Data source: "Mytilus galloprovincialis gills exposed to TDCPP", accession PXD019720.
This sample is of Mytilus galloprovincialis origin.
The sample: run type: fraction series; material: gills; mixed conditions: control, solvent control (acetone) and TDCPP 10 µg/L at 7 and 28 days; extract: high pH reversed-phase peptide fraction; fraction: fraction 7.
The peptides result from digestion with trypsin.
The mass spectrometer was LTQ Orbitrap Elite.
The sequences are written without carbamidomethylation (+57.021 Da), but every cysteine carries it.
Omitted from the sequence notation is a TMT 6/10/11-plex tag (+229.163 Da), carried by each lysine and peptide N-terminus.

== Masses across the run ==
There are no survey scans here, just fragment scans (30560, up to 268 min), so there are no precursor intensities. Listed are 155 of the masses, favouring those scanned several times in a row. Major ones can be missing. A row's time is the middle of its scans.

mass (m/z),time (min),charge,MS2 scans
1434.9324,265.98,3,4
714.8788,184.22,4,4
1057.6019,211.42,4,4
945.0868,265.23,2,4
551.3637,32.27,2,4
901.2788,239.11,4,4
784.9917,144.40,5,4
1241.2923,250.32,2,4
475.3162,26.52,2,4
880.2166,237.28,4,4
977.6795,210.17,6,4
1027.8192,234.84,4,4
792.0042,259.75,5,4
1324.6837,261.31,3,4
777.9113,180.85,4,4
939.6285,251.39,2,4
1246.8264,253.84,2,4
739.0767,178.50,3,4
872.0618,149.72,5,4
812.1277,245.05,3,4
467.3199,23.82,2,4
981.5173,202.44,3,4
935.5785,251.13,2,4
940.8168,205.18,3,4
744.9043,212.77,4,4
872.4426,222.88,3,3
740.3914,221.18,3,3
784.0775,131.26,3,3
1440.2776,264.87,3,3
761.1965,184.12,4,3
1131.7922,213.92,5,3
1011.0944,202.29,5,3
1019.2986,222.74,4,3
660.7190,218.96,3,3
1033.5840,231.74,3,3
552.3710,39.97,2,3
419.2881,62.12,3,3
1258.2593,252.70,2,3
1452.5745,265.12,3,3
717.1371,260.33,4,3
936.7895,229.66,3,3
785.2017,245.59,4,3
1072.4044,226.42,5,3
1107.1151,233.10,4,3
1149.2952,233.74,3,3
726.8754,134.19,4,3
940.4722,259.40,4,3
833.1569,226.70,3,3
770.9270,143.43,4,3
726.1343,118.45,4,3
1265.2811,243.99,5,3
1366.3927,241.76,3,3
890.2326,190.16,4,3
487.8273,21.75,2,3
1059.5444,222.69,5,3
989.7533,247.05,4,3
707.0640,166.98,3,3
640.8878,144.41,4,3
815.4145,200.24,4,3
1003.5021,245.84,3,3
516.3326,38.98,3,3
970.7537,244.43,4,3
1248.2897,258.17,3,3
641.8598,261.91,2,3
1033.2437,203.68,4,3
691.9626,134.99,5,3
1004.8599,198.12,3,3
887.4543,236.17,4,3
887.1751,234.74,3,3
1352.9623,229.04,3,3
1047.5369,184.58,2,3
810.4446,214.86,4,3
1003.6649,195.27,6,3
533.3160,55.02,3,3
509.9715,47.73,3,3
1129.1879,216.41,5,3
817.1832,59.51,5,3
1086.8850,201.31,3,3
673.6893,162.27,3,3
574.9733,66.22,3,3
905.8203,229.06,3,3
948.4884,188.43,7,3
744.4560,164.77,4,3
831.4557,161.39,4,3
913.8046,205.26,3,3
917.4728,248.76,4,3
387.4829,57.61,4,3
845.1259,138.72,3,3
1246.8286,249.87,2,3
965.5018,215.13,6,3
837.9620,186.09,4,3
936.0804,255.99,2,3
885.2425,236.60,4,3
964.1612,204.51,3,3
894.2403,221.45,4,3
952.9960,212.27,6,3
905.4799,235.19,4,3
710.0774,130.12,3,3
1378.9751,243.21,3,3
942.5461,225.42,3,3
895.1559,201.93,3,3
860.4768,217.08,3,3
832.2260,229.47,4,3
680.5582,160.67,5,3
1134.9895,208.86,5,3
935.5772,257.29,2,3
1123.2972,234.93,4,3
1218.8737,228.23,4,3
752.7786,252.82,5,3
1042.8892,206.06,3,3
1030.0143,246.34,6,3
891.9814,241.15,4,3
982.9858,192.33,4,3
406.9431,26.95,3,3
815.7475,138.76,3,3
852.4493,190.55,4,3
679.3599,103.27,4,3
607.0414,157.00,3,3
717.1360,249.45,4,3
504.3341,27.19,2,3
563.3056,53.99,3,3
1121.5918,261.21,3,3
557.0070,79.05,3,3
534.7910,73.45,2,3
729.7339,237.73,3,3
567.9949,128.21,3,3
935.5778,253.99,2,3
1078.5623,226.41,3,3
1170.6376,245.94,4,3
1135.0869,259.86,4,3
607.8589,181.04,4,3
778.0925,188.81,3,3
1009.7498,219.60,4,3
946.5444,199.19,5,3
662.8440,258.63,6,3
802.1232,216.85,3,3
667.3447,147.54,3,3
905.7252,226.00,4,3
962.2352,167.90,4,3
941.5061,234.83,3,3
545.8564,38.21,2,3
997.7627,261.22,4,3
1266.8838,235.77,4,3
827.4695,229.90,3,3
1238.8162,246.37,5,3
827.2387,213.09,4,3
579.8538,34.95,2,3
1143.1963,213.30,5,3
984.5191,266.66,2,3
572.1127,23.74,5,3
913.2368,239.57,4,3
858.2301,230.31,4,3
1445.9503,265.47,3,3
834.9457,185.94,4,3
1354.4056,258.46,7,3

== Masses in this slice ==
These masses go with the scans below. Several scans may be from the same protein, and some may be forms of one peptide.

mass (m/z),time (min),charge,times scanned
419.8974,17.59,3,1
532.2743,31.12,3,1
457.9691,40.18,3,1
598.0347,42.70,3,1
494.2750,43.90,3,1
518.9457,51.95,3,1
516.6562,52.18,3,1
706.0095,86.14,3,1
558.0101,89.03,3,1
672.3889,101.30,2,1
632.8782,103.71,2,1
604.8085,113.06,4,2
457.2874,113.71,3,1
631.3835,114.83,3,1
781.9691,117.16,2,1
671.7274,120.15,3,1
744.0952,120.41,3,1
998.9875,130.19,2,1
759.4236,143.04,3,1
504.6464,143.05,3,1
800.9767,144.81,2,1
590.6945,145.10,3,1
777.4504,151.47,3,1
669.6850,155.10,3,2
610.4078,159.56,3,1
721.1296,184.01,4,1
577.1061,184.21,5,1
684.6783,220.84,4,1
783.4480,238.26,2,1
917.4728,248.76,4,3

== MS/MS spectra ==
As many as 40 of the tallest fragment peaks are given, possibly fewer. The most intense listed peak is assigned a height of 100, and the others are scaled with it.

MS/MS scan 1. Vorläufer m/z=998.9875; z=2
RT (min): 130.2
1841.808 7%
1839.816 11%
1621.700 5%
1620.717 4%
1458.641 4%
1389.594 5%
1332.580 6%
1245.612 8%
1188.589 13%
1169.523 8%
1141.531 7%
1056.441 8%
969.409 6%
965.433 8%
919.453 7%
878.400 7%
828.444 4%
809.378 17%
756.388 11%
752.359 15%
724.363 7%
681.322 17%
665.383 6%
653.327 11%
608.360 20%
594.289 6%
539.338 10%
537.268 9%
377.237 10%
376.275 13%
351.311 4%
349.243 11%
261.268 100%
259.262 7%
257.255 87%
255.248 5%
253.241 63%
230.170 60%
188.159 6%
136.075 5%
Identified fragments: [(376.28, "y1"), (1188.59, "y7"), (1245.61, "y8"), (1620.72, "y11"), (377.24, "b1"), (537.27, "b2"), (752.36, "b4"), (809.38, "b5"), (969.41, "b6"), (1621.70, "b11"), (349.24, "a1"), (724.36, "a4"), (136.08, "Imm-Y"), (230.17, "whole tag")]
Peptide: FCSQGCYNDFLK
How sure: secure
Could also be: -

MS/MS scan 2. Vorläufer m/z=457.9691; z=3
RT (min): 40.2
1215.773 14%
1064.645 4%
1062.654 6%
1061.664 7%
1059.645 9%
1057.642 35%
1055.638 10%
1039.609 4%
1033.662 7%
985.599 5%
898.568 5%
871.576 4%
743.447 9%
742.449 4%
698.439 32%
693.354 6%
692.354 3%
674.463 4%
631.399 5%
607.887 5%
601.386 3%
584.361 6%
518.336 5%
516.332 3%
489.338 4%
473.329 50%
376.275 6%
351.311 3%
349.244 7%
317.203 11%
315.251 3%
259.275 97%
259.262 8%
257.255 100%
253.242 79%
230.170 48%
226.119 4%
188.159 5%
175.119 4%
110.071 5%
Identified fragments: [(376.28, "y1"), (473.33, "y2"), (698.44, "y5"), (674.46, "b2"), (230.17, "whole tag")]
Peptide: KSGPAPK
How sure: uncertain
Could also be: -

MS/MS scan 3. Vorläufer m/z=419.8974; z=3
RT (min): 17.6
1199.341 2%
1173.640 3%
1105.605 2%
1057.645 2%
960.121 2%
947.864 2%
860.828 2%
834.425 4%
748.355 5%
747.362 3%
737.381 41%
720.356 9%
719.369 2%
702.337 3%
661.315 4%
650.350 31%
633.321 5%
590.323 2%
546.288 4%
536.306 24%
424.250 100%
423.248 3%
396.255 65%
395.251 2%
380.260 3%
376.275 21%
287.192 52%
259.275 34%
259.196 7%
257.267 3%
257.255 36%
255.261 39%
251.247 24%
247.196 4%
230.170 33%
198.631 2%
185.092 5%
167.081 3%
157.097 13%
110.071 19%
Identified fragments: [(376.28, "y1"), (536.31, "y2"), (650.35, "y3"), (737.38, "y4"), (287.19, "b1"), (424.25, "b2"), (633.32, "y3-NH3"), (719.37, "y4-H2O"), (720.36, "y4-NH3"), (590.32, "b4-H2O"), (259.20, "a1"), (396.26, "a2"), (157.10, "internal PS-CO"), (167.08, "internal PS-H2O"), (185.09, "internal PS"), (110.07, "Imm-H"), (230.17, "whole tag")]
Peptide: GHPSNCK
How sure: secure
Could also be: -

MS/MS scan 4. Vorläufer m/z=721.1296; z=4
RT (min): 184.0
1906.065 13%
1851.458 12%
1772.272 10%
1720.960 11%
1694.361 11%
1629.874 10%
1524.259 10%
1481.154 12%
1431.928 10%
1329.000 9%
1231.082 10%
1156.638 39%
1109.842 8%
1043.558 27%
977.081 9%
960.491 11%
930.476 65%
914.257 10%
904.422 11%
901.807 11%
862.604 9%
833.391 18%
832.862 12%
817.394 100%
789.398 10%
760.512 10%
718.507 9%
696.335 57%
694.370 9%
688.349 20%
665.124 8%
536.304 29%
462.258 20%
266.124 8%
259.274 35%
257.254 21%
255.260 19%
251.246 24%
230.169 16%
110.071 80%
Identified fragments: [(536.30, "y2"), (696.34, "y3"), (833.39, "y4"), (904.42, "y5"), (462.26, "b2"), (688.35, "b4"), (817.39, "b5"), (930.48, "b6"), (1043.56, "b7"), (1156.64, "b8"), (789.40, "a5"), (266.12, "internal HQ"), (110.07, "Imm-H"), (230.17, "whole tag")]
Peptide: MTPEELLLHQIAMLQAHCCK
How sure: secure
Could also be: -

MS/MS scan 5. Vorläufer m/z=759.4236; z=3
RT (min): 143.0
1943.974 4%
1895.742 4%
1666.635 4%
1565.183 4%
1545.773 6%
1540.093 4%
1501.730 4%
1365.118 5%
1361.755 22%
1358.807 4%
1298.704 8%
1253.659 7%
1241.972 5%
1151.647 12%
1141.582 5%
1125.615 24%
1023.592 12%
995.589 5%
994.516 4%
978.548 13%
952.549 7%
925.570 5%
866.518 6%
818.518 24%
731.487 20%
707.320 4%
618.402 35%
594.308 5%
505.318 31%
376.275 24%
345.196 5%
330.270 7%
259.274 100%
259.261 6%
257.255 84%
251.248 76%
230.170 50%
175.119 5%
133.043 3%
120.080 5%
Identified fragments: [(376.28, "y1"), (505.32, "y2"), (618.40, "y3"), (731.49, "y4"), (818.52, "y5"), (978.55, "y6"), (1125.62, "y7"), (345.20, "b1"), (952.55, "b4"), (1023.59, "b5"), (1151.65, "b6"), (1298.70, "b7"), (1545.77, "b9"), (995.59, "a5"), (120.08, "Imm-F"), (133.04, "Imm-C(cam)"), (230.17, "whole tag")]
Peptide: DKYSAQFCSLLEK
How sure: secure
Could also be: -

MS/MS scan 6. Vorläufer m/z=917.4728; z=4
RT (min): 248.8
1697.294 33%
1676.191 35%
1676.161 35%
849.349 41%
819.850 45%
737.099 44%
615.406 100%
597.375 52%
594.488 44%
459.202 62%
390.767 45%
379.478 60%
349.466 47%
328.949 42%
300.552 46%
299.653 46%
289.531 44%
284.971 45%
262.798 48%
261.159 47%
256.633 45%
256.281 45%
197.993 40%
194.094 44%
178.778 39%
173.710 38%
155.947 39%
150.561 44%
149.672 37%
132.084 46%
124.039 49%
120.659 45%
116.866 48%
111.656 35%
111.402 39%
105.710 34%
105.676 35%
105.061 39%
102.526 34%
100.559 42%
Identified fragments: no ion series assigned
Peptide: no confident match

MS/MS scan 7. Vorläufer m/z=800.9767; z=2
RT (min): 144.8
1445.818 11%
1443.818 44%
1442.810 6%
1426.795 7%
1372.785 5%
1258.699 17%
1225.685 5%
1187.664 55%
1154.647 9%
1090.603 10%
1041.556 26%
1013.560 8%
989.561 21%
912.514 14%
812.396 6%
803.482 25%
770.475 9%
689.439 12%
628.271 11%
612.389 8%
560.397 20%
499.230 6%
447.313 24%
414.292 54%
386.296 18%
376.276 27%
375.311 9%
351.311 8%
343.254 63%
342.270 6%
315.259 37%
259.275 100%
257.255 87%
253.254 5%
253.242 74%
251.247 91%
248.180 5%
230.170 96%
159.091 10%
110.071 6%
Identified fragments: [(376.28, "y1"), (447.31, "y2"), (560.40, "y3"), (689.44, "y4"), (803.48, "y5"), (989.56, "y6"), (1090.60, "y7"), (1187.66, "y8"), (1258.70, "y9"), (343.25, "b1"), (414.29, "b2"), (612.39, "b4"), (912.51, "b6"), (1041.56, "b7"), (1154.65, "b8"), (1225.69, "b9"), (315.26, "a1"), (386.30, "a2"), (1013.56, "a7"), (499.23, "internal PTWN"), (628.27, "internal PTWNE"), (159.09, "Imm-W"), (230.17, "whole tag")]
Peptide: LAPTWNELAK
How sure: secure
Could also be: -

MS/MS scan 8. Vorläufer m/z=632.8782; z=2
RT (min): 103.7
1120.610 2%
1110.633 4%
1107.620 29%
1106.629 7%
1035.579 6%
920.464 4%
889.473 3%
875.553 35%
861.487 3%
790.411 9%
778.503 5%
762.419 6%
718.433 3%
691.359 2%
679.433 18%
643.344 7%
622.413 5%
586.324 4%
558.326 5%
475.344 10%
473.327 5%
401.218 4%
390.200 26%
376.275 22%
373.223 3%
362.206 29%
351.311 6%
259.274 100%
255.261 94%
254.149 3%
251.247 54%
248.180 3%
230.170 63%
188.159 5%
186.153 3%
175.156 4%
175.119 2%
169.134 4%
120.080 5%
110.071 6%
Identified fragments: [(376.28, "y1"), (475.34, "y2"), (622.41, "y3"), (679.43, "y4"), (778.50, "y5"), (875.55, "y6"), (390.20, "b1"), (586.32, "b3"), (643.34, "b4"), (790.41, "b5"), (889.47, "b6"), (362.21, "a1"), (558.33, "a3"), (762.42, "a5"), (861.49, "a6"), (254.15, "internal PVG"), (401.22, "internal PVGF"), (120.08, "Imm-F"), (230.17, "whole tag")]
Peptide: CPVGFVK
How sure: secure
Could also be: -

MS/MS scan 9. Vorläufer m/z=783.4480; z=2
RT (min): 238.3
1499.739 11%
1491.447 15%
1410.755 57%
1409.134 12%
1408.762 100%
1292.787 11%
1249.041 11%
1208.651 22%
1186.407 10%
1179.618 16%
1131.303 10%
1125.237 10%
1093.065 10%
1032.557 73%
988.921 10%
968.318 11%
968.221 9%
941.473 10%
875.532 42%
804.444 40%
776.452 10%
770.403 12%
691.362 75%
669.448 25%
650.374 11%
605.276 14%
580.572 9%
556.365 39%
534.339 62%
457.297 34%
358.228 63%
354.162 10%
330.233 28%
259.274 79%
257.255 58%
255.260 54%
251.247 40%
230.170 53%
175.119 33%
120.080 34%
Identified fragments: [(175.12, "y1"), (534.34, "y4"), (875.53, "y7"), (358.23, "b1"), (691.36, "b4"), (804.44, "b5"), (1032.56, "b7"), (1179.62, "b8"), (330.23, "a1"), (776.45, "a5"), (120.08, "Imm-F"), (230.17, "whole tag")]
Peptide: QFADILDFVLR
How sure: secure
Could also be: -

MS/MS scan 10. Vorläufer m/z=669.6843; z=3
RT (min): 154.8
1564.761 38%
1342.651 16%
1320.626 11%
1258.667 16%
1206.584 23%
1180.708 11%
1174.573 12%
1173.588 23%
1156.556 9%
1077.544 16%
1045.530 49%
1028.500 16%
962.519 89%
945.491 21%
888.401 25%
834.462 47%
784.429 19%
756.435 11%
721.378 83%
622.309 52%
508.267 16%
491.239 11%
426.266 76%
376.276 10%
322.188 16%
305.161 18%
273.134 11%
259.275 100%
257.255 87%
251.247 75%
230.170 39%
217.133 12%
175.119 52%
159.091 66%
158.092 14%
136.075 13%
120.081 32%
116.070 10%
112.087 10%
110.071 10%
Identified fragments: [(175.12, "y1"), (322.19, "y2"), (508.27, "y3"), (622.31, "y4"), (721.38, "y5"), (834.46, "y6"), (962.52, "y7"), (1077.54, "y8"), (1206.58, "y9"), (1320.63, "y10"), (1564.76, "y12"), (1045.53, "b7"), (1173.59, "b8"), (158.09, "y1-NH3"), (305.16, "y2-NH3"), (491.24, "y3-NH3"), (945.49, "y7-NH3"), (426.27, "b2-NH3"), (784.43, "b5-NH3"), (1028.50, "b7-NH3"), (1156.56, "b8-NH3"), (112.09, "Imm-R-NH3"), (120.08, "Imm-F"), (159.09, "Imm-W"), (230.17, "whole tag")]
Peptide: GRPFNEDQIVNWFR
How sure: secure
Could also be: -

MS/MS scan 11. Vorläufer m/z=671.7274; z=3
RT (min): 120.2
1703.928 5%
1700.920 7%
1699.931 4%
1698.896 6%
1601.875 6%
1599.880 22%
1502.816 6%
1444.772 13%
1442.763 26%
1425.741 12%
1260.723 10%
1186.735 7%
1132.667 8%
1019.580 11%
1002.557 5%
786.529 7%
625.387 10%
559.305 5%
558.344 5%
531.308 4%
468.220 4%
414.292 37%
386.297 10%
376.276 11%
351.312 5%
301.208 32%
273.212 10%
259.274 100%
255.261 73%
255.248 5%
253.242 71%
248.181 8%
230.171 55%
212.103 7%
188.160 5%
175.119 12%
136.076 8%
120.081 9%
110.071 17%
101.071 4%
Identified fragments: [(175.12, "y1"), (1019.58, "y6"), (1132.67, "y7"), (1260.72, "y8"), (1502.82, "y10"), (1599.88, "y11"), (301.21, "b1"), (414.29, "b2"), (625.39, "b4"), (1002.56, "y6-NH3"), (273.21, "a1"), (386.30, "a2"), (468.22, "internal PNQQ"), (101.07, "Imm-Q"), (230.17, "whole tag")]
Peptide: AIPNQQIMNKLER
How sure: secure
Could also be: -

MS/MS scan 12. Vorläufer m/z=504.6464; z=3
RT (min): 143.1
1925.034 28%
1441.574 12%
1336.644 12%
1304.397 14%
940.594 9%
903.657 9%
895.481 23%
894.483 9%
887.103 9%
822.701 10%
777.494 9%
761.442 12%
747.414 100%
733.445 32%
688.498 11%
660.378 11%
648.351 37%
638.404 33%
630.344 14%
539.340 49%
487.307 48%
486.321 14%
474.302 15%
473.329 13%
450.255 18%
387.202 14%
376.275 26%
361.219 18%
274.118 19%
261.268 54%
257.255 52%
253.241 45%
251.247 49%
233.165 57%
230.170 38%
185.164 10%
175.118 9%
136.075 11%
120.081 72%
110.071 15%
Identified fragments: [(376.28, "y1"), (539.34, "y2"), (638.40, "y3"), (450.26, "b2"), (648.35, "b4"), (761.44, "b5"), (474.30, "y6-H2O^2"), (630.34, "b4-H2O"), (733.45, "a5"), (136.08, "Imm-Y"), (230.17, "whole tag")]
Peptide: GYPTLIVYK
How sure: secure
Could also be: -

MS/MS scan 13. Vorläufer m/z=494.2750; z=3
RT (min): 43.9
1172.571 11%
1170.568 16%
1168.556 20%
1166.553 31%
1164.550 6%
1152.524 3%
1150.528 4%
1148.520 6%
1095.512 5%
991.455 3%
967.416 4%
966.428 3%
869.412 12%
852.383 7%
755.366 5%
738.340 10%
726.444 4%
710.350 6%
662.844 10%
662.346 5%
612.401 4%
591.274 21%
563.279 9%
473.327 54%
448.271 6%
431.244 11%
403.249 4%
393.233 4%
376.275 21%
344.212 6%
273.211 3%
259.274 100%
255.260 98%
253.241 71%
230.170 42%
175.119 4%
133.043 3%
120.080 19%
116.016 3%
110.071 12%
Identified fragments: [(376.28, "y1"), (473.33, "y2"), (344.21, "b1"), (431.24, "b2"), (591.27, "b3"), (738.34, "b4"), (852.38, "b5"), (612.40, "y3-NH3"), (726.44, "y4-NH3"), (991.46, "b6-NH3"), (403.25, "a2"), (563.28, "a3"), (710.35, "a4"), (120.08, "Imm-F"), (133.04, "Imm-C(cam)"), (230.17, "whole tag")]
Peptide: NSCFNRPK
How sure: secure
Could also be: -

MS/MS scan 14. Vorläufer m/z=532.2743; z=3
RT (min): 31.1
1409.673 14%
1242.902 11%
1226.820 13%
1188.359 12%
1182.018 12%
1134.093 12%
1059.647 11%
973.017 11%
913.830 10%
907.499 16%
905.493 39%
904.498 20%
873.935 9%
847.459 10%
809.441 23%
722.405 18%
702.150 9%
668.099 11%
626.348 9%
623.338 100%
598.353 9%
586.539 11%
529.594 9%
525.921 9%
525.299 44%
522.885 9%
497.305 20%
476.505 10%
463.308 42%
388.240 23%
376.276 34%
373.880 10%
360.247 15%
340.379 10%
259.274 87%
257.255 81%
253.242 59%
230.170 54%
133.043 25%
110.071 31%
Identified fragments: [(376.28, "y1"), (463.31, "y2"), (623.34, "y3"), (722.41, "y4"), (809.44, "y5"), (388.24, "b2"), (525.30, "b3"), (626.35, "b4"), (360.25, "a2"), (497.31, "a3"), (598.35, "a4"), (110.07, "Imm-H"), (133.04, "Imm-C(cam)"), (230.17, "whole tag")]
Peptide: GTHTCSVCSK
How sure: secure
Could also be: -

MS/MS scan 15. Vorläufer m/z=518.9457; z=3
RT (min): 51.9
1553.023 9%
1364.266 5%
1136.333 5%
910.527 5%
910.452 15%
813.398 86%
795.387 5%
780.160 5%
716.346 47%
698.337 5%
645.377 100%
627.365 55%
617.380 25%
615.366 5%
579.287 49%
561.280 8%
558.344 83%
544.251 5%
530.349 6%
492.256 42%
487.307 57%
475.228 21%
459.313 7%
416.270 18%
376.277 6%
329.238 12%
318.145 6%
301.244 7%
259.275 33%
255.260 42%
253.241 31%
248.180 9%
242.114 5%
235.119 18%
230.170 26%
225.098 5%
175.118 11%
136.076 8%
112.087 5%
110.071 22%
Identified fragments: [(175.12, "y1"), (492.26, "y4"), (579.29, "y5"), (716.35, "y6"), (813.40, "y7"), (910.45, "y8"), (329.24, "b1"), (416.27, "b2"), (487.31, "b3"), (558.34, "b4"), (645.38, "b5"), (475.23, "y4-NH3"), (561.28, "y5-H2O"), (698.34, "y6-H2O"), (795.39, "y7-H2O"), (627.37, "b5-H2O"), (301.24, "a1"), (459.31, "a3"), (530.35, "a4"), (617.38, "a5"), (225.10, "internal HS"), (235.12, "internal PH"), (242.11, "internal SPG"), (318.15, "internal PGY"), (110.07, "Imm-H"), (112.09, "Imm-R-NH3"), (136.08, "Imm-Y"), (230.17, "whole tag")]
Peptide: VSAASPPHSPGYR
How sure: secure
Could also be: -

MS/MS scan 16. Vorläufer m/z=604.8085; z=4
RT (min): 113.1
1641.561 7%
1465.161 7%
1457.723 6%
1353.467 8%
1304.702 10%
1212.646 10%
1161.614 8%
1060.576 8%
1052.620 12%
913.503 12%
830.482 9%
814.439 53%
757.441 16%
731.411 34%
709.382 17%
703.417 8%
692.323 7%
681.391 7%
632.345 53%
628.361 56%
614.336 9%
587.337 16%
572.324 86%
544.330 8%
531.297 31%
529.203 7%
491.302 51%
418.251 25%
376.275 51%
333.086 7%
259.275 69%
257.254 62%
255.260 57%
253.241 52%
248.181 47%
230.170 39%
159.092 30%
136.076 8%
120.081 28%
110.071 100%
Identified fragments: [(376.28, "y1"), (491.30, "y2"), (628.36, "y3"), (814.44, "y4"), (913.50, "y5"), (1060.58, "y6"), (1161.61, "y7"), (418.25, "b2"), (572.32, "b4"), (709.38, "b5"), (544.33, "a4"), (681.39, "a5"), (333.09, "internal N[Deamidated]GC"), (110.07, "Imm-H"), (120.08, "Imm-F"), (159.09, "Imm-W"), (230.17, "whole tag")]
Peptide: STPGHTN[Deamidated]GCLTFVWHDK
How sure: probable
Could also be: -

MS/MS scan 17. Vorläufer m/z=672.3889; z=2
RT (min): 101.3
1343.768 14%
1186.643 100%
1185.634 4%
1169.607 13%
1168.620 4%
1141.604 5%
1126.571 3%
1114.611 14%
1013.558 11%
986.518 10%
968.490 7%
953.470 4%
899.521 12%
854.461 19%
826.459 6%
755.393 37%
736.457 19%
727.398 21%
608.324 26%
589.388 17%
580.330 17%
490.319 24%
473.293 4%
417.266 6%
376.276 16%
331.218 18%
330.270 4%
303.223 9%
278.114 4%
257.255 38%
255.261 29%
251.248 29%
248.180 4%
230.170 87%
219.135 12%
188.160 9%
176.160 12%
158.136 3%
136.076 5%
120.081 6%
Identified fragments: [(376.28, "y1"), (490.32, "y2"), (589.39, "y3"), (736.46, "y4"), (608.32, "b4"), (755.39, "b5"), (854.46, "b6"), (473.29, "y2-NH3"), (580.33, "a4"), (727.40, "a5"), (1343.77, "precursor"), (120.08, "Imm-F"), (230.17, "whole tag")]
Peptide: SSGFFVNK
How sure: probable
Could also be: -

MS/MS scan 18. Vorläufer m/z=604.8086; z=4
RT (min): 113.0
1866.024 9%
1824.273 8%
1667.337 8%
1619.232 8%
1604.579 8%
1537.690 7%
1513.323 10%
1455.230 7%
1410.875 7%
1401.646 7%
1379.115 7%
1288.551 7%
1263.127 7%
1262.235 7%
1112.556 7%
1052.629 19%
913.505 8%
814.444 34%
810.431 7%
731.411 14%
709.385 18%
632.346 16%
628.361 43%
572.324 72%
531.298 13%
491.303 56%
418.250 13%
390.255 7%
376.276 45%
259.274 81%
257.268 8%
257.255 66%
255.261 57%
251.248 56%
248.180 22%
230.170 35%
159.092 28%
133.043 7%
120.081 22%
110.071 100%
Same precursor as scan 16 and at about the same time. The peaks in common include that scan's b2, b4, b5, y1, y2, y3, y4 and y5.
Identified fragments: [(376.28, "y1"), (491.30, "y2"), (628.36, "y3"), (814.44, "y4"), (913.51, "y5"), (418.25, "b2"), (572.32, "b4"), (709.39, "b5"), (810.43, "b6"), (390.26, "a2"), (110.07, "Imm-H"), (120.08, "Imm-F"), (133.04, "Imm-C(cam)"), (159.09, "Imm-W"), (230.17, "whole tag")]
Peptide: STPGHTN[Deamidated]GCLTFVWHDK
How sure: probable
Could also be: -

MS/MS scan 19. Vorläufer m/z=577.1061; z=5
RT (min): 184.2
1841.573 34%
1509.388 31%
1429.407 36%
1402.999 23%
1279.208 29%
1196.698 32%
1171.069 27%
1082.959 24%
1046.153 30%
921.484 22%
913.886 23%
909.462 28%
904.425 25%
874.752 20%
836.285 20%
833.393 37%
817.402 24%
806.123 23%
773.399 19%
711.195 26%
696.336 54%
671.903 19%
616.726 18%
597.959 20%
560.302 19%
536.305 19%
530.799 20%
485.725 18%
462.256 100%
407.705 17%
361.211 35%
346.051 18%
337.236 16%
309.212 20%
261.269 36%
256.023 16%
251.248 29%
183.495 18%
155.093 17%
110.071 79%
The same neutral mass as scan 4, at another charge and at about the same time. The peaks in common include scan 4's b2, b5, y2, y3, y4 and y5.
Identified fragments: [(536.31, "y2"), (696.34, "y3"), (833.39, "y4"), (904.43, "y5"), (361.21, "b1"), (462.26, "b2"), (817.40, "b5"), (110.07, "Imm-H")]
Peptide: MTPEELLLHQIAMLQAHCCK
How sure: probable
Could also be: -

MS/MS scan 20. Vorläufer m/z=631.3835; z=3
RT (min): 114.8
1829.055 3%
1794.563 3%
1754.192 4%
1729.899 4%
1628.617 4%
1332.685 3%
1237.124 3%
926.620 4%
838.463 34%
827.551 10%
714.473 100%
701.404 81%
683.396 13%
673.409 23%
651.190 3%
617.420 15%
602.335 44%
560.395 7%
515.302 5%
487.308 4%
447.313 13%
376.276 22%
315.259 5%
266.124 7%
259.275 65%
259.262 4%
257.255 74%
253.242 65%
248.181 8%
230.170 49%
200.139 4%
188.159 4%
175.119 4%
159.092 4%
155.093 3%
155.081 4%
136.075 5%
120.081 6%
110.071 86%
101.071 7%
Identified fragments: [(376.28, "y1"), (447.31, "y2"), (560.40, "y3"), (617.42, "y4"), (714.47, "y5"), (827.55, "y6"), (926.62, "y7"), (515.30, "b3"), (602.34, "b4"), (701.40, "b5"), (838.46, "b6"), (683.40, "b5-H2O"), (487.31, "a3"), (673.41, "a5"), (155.08, "internal PG"), (266.12, "internal HQ"), (101.07, "Imm-Q"), (110.07, "Imm-H"), (230.17, "whole tag")]
Peptide: EGVSVHQVLPGIAK
How sure: secure
Could also be: -

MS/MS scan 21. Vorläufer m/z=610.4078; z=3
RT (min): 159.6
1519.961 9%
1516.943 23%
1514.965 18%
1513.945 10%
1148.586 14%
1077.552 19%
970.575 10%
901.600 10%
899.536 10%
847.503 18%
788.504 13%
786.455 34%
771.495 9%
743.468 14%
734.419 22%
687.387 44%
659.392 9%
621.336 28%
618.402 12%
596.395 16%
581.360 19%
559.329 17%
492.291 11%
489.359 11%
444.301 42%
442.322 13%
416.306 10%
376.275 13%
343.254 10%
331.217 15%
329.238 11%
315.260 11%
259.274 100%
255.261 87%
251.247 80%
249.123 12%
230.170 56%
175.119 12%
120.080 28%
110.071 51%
Identified fragments: [(376.28, "y1"), (489.36, "y2"), (618.40, "y3"), (788.50, "y5"), (343.25, "b1"), (315.26, "a1"), (230.17, "whole tag")]
Peptide: IIKDLGLELK
How sure: probable
Could also be: -

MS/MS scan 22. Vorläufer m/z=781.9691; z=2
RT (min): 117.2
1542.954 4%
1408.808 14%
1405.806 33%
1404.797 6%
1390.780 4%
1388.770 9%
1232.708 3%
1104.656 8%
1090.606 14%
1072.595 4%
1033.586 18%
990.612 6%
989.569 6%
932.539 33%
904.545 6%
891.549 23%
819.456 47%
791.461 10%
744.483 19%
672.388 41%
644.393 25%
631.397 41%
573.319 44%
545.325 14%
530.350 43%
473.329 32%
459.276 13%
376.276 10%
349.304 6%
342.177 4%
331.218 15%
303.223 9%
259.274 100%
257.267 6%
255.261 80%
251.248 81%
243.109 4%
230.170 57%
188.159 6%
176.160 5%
Identified fragments: [(376.28, "y1"), (473.33, "y2"), (530.35, "y3"), (631.40, "y4"), (744.48, "y5"), (891.55, "y6"), (990.61, "y7"), (1104.66, "y8"), (331.22, "b1"), (459.28, "b2"), (573.32, "b3"), (672.39, "b4"), (819.46, "b5"), (932.54, "b6"), (1033.59, "b7"), (1090.61, "b8"), (1072.60, "b8-H2O"), (303.22, "a1"), (545.33, "a3"), (644.39, "a4"), (791.46, "a5"), (904.55, "a6"), (243.11, "internal QN"), (342.18, "internal QNV"), (230.17, "whole tag")]
Peptide: TQNVFLTGPK
How sure: secure
Could also be: -

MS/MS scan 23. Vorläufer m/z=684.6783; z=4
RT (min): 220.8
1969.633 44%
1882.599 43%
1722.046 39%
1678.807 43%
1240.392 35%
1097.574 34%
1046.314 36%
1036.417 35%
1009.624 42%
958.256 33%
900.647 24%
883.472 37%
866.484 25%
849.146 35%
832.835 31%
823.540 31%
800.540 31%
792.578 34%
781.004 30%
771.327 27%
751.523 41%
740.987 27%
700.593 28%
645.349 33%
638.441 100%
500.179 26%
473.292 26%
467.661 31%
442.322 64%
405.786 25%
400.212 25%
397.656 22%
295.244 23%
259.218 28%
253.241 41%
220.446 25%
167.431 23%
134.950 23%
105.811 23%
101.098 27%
Identified fragments: [(800.54, "y5"), (442.32, "b2"), (638.44, "b4"), (751.52, "b5")]
Peptide: LVPVLQELLNDDKPLTIK
How sure: uncertain
Could also be: -

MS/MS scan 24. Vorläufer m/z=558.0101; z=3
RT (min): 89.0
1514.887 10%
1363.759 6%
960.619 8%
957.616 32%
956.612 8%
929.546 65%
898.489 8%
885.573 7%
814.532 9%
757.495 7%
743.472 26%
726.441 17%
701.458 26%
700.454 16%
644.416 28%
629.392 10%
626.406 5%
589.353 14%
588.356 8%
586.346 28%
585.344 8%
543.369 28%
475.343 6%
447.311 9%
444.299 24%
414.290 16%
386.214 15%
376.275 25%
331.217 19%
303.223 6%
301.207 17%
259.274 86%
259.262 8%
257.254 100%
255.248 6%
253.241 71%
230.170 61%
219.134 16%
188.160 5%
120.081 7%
Identified fragments: [(376.28, "y1"), (743.47, "y4"), (331.22, "b1"), (444.30, "b2"), (543.37, "b3"), (644.42, "b4"), (757.50, "b5"), (929.55, "b7"), (629.39, "y3-NH3"), (726.44, "y4-NH3"), (898.49, "y6-NH3"), (626.41, "b4-H2O"), (303.22, "a1"), (230.17, "whole tag")]
Peptide: TIVTIGDPNRK
How sure: secure
Could also be: -

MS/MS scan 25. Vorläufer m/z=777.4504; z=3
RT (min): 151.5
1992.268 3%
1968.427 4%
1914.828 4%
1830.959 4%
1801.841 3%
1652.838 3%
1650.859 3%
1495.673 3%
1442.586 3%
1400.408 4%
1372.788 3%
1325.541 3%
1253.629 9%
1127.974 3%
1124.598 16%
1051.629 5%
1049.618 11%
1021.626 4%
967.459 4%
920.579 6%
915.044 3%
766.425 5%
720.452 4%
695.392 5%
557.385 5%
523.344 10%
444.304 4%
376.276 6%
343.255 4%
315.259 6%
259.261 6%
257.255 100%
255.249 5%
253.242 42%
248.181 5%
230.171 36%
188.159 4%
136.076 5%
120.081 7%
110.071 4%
Identified fragments: [(376.28, "y1"), (523.34, "y2"), (695.39, "y4"), (766.43, "y5"), (1124.60, "y8"), (1253.63, "y9"), (343.26, "b1"), (444.30, "b2"), (557.39, "b3"), (720.45, "b4"), (315.26, "a1"), (120.08, "Imm-F"), (136.08, "Imm-Y"), (230.17, "whole tag")]
Peptide: ITLYKEPNFAGDFK
How sure: secure
Could also be: -

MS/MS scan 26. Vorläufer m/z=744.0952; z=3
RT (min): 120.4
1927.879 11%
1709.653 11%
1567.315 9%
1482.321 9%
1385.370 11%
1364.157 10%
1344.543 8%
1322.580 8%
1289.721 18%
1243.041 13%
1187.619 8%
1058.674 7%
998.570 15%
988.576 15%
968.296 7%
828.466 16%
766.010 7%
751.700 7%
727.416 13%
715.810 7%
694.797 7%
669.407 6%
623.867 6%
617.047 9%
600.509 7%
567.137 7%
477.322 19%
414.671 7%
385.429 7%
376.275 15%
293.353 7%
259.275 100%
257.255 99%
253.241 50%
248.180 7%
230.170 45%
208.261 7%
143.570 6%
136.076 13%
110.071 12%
Identified fragments: [(376.28, "y1"), (477.32, "y2"), (727.42, "y4"), (828.47, "y5"), (998.57, "y7"), (988.58, "b5"), (1289.72, "b8"), (136.08, "Imm-Y"), (230.17, "whole tag")]
Peptide: KTNADMLGITSYTK
How sure: secure
Could also be: -

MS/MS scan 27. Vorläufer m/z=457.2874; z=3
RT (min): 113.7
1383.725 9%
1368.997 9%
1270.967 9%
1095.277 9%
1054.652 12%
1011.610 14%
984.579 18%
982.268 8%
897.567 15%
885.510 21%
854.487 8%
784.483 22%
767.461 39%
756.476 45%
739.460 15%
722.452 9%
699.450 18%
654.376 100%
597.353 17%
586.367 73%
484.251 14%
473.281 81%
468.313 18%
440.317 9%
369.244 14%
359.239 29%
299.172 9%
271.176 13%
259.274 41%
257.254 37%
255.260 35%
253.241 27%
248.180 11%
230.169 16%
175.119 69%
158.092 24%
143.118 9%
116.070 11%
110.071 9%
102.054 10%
Identified fragments: [(175.12, "y1"), (359.24, "y3"), (473.28, "y4"), (586.37, "y5"), (699.45, "y6"), (756.48, "y7"), (885.51, "y8"), (984.58, "y9"), (784.48, "b5"), (897.57, "b6"), (1011.61, "b7"), (158.09, "y1-NH3"), (271.18, "y2-NH3"), (468.31, "b2-NH3"), (597.35, "b3-NH3"), (654.38, "b4-NH3"), (767.46, "b5-NH3"), (299.17, "internal LNA"), (102.05, "Imm-E"), (230.17, "whole tag")]
Peptide: RVEGLLNALR
How sure: secure
Could also be: -

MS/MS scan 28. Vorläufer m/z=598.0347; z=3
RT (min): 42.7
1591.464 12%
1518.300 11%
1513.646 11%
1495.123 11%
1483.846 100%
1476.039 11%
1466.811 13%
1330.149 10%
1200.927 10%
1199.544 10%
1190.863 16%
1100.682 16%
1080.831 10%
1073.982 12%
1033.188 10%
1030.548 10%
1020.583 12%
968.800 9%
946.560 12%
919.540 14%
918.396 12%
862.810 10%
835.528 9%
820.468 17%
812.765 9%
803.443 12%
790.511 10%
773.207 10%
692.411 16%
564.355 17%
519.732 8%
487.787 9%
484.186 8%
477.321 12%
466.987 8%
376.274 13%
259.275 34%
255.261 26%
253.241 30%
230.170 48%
Identified fragments: [(376.27, "y1"), (477.32, "y2"), (692.41, "y4"), (820.47, "y5"), (1020.58, "y7"), (1100.68, "b6"), (803.44, "y5-NH3"), (230.17, "whole tag")]
Peptide: QGKVTQNTTK
How sure: secure
Could also be: -

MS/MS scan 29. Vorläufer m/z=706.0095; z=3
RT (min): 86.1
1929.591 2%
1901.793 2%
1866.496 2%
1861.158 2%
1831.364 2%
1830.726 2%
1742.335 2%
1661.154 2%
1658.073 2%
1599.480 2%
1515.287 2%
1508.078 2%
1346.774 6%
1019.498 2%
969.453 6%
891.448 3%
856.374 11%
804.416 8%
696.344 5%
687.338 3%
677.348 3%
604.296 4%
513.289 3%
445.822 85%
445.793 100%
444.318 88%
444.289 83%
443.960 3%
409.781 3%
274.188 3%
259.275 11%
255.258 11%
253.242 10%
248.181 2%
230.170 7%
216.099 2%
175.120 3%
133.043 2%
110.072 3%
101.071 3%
Identified fragments: [(175.12, "y1"), (274.19, "y2"), (696.34, "y6"), (856.37, "y7"), (969.45, "y8"), (604.30, "b3"), (804.42, "b5"), (891.45, "b6"), (1019.50, "b7"), (687.34, "b4-H2O"), (101.07, "Imm-Q"), (110.07, "Imm-H"), (133.04, "Imm-C(cam)"), (230.17, "whole tag")]
Peptide: VDCTVSQQLCSS[Dehydrated]HEVR
How sure: outside chance
Could also be: VDCTVSQQLCS[Dehydrated]SHEVR (outside chance)
These differ only in where the modification sits.

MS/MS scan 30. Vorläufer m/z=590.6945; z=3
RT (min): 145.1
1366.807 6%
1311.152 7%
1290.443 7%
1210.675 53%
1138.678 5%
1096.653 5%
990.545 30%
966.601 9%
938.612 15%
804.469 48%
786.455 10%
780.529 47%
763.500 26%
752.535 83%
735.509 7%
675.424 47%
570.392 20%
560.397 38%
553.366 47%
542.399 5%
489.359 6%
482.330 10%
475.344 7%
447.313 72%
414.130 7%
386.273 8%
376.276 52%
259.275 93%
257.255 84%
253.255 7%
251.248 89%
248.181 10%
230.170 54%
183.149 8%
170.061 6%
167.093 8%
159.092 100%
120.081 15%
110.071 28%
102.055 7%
Identified fragments: [(376.28, "y1"), (447.31, "y2"), (560.40, "y3"), (675.42, "y4"), (804.47, "y5"), (990.55, "y6"), (386.27, "b1"), (570.39, "b3"), (780.53, "b5"), (966.60, "b6"), (1210.68, "b8"), (786.46, "y5-H2O"), (482.33, "b2-NH3"), (553.37, "b3-NH3"), (763.50, "b5-NH3"), (542.40, "a3"), (752.54, "a5"), (938.61, "a6"), (102.06, "Imm-E"), (159.09, "Imm-W"), (230.17, "whole tag")]
Peptide: RLAPIWEDLAK
How sure: secure
Could also be: -

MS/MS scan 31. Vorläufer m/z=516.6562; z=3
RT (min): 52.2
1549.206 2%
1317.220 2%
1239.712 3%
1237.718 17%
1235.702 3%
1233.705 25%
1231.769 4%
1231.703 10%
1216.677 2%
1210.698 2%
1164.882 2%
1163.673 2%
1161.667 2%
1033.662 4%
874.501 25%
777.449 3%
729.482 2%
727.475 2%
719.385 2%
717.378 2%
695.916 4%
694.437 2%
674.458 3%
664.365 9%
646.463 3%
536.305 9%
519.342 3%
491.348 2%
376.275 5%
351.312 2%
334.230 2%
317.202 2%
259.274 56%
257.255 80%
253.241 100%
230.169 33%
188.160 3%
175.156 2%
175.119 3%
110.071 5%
Identified fragments: [(376.28, "y1"), (536.31, "y2"), (664.37, "y3"), (777.45, "y4"), (874.50, "y5"), (1231.77, "y6"), (317.20, "b1"), (674.46, "b2"), (646.46, "a2"), (230.17, "whole tag")]
Peptide: SKPIQCK
How sure: probable
Could also be: -

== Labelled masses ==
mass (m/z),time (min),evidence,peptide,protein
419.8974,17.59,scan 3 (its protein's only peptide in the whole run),GHPSNCK,Uncharacterized protein (A0A8B6C9A6) (rests on one peptide)
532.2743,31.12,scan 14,GTHTCSVCSK,TRASH domain-containing protein (A0A8B6G418)
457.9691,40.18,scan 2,KSGPAPK (only a guess),"TRASH domain-containing protein (A0A8B6G418), if the peptide is right"
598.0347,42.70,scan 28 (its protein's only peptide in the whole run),QGKVTQNTTK,PH domain-containing protein (A0A8B6BUB6) (rests on one peptide)
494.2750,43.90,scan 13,NSCFNRPK,C2H2-type domain-containing protein (A0A8B6G865)
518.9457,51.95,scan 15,VSAASPPHSPGYR,Uncharacterized protein (A0A8B6GXC9)
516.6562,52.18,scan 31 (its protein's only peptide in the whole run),SKPIQCK,S-(Hydroxymethyl)glutathione dehydrogenase / alcohol dehydrogenase (A0A8B6D7G1) (rests on one peptide)
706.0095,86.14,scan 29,VDCTVSQQLCSS[Dehydrated]HEVR (only a guess),"Thioredoxin domain-containing protein 5 (A0A8B6BT38), if the peptide is right"
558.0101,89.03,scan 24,TIVTIGDPNRK,non-specific serine/threonine protein kinase (A0A8B6E2E6)
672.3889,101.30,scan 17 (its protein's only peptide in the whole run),SSGFFVNK,RNase H type-1 domain-containing protein (A0A8B6GFK1) (rests on one peptide)
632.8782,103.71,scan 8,CPVGFVK,C2H2-type domain-containing protein (A0A8B6G865)
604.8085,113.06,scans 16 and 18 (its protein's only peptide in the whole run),STPGHTN[Deamidated]GCLTFVWHDK,"Persulfide dioxygenase ETHE1, mitochondrial (A0A8B6D2Y8) (rests on one peptide)"
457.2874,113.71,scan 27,RVEGLLNALR,CYRIA/CYRIB Rac1 binding domain-containing protein (A0A8B6FTK4)
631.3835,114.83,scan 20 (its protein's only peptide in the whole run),EGVSVHQVLPGIAK,Uncharacterized protein (A0A8B6GGM7) (rests on one peptide)
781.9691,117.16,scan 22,TQNVFLTGPK,non-specific serine/threonine protein kinase (A0A8B6DTD9)
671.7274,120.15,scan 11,AIPNQQIMNKLER,Putative transcription factor (A0A8B6G567)
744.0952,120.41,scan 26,KTNADMLGITSYTK,Beta/gamma crystallin 'Greek key' domain-containing protein (A0A8B6BM04)
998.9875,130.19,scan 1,FCSQGCYNDFLK,TRASH domain-containing protein (A0A8B6G418)
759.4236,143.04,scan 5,DKYSAQFCSLLEK,non-specific serine/threonine protein kinase (A0A8B6DTD9)
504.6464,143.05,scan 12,GYPTLIVYK,Thioredoxin domain-containing protein 5 (A0A8B6BT38)
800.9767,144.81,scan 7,LAPTWNELAK,Thioredoxin domain-containing protein 5 (A0A8B6BT38)
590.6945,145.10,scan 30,RLAPIWEDLAK,Thioredoxin domain-containing protein 5 (A0A8B6BT38)
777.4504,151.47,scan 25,ITLYKEPNFAGDFK,Beta/gamma crystallin 'Greek key' domain-containing protein (A0A8B6BM04)
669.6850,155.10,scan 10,GRPFNEDQIVNWFR,non-specific serine/threonine protein kinase (A0A8B6DTD9)
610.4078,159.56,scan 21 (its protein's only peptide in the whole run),IIKDLGLELK,"Persulfide dioxygenase ETHE1, mitochondrial (A0A8B6D2Y8) (rests on one peptide)"
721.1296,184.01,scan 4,MTPEELLLHQIAMLQAHCCK,non-specific serine/threonine protein kinase (A0A8B6DTD9)
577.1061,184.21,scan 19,MTPEELLLHQIAMLQAHCCK,non-specific serine/threonine protein kinase (A0A8B6DTD9)
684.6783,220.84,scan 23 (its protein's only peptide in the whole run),LVPVLQELLNDDKPLTIK (uncertain),"S-phase kinase-associated protein 1 (A0A8B6GBX1), if the peptide is right (rests on one peptide)"
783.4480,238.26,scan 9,QFADILDFVLR,CYRIA/CYRIB Rac1 binding domain-containing protein (A0A8B6FTK4)
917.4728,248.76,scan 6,unknown,-

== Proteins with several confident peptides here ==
- Scans 1 and 14: 2 peptides of TRASH domain-containing protein (MGAL_10B039553, A0A8B6G418). These scans cover residues 804-815 and 881-890 of its 1768 residues. Scan 2 may belong here too.
- Scans 4, 5, 10, 19 and 22: 4 peptides of non-specific serine/threonine protein kinase (MGAL_10B009719, A0A8B6DTD9). These scans cover residues 104-117, 138-147, 253-265 and 452-471 of its 536 residues.
- Scans 7, 12 and 30: 3 peptides of Thioredoxin domain-containing protein 5 (MGAL_10B041593, A0A8B6BT38). These scans cover residues 59-68, 181-191 and 351-359 of its 517 residues. Scan 29 may belong here too.
- Scans 8 and 13: 2 peptides of C2H2-type domain-containing protein (MGAL_10B001317, A0A8B6G865). These scans cover residues 1194-1200 and 1405-1412 of its 1421 residues.
- Scans 9 and 27: 2 peptides of CYRIA/CYRIB Rac1 binding domain-containing protein (MGAL_10B050588, A0A8B6FTK4). These scans cover residues 132-142 and 296-305 of its 327 residues.
- Scans 16, 18 and 21: 2 peptides of Persulfide dioxygenase ETHE1, mitochondrial (MGAL_10B028563, A0A8B6D2Y8). These scans cover residues 52-61 and 119-135 of its 470 residues.
- Scans 25 and 26: 2 peptides of Beta/gamma crystallin 'Greek key' domain-containing protein (MGAL_10B033227, A0A8B6BM04). These scans cover residues 5-18 and 618-631 of its 662 residues.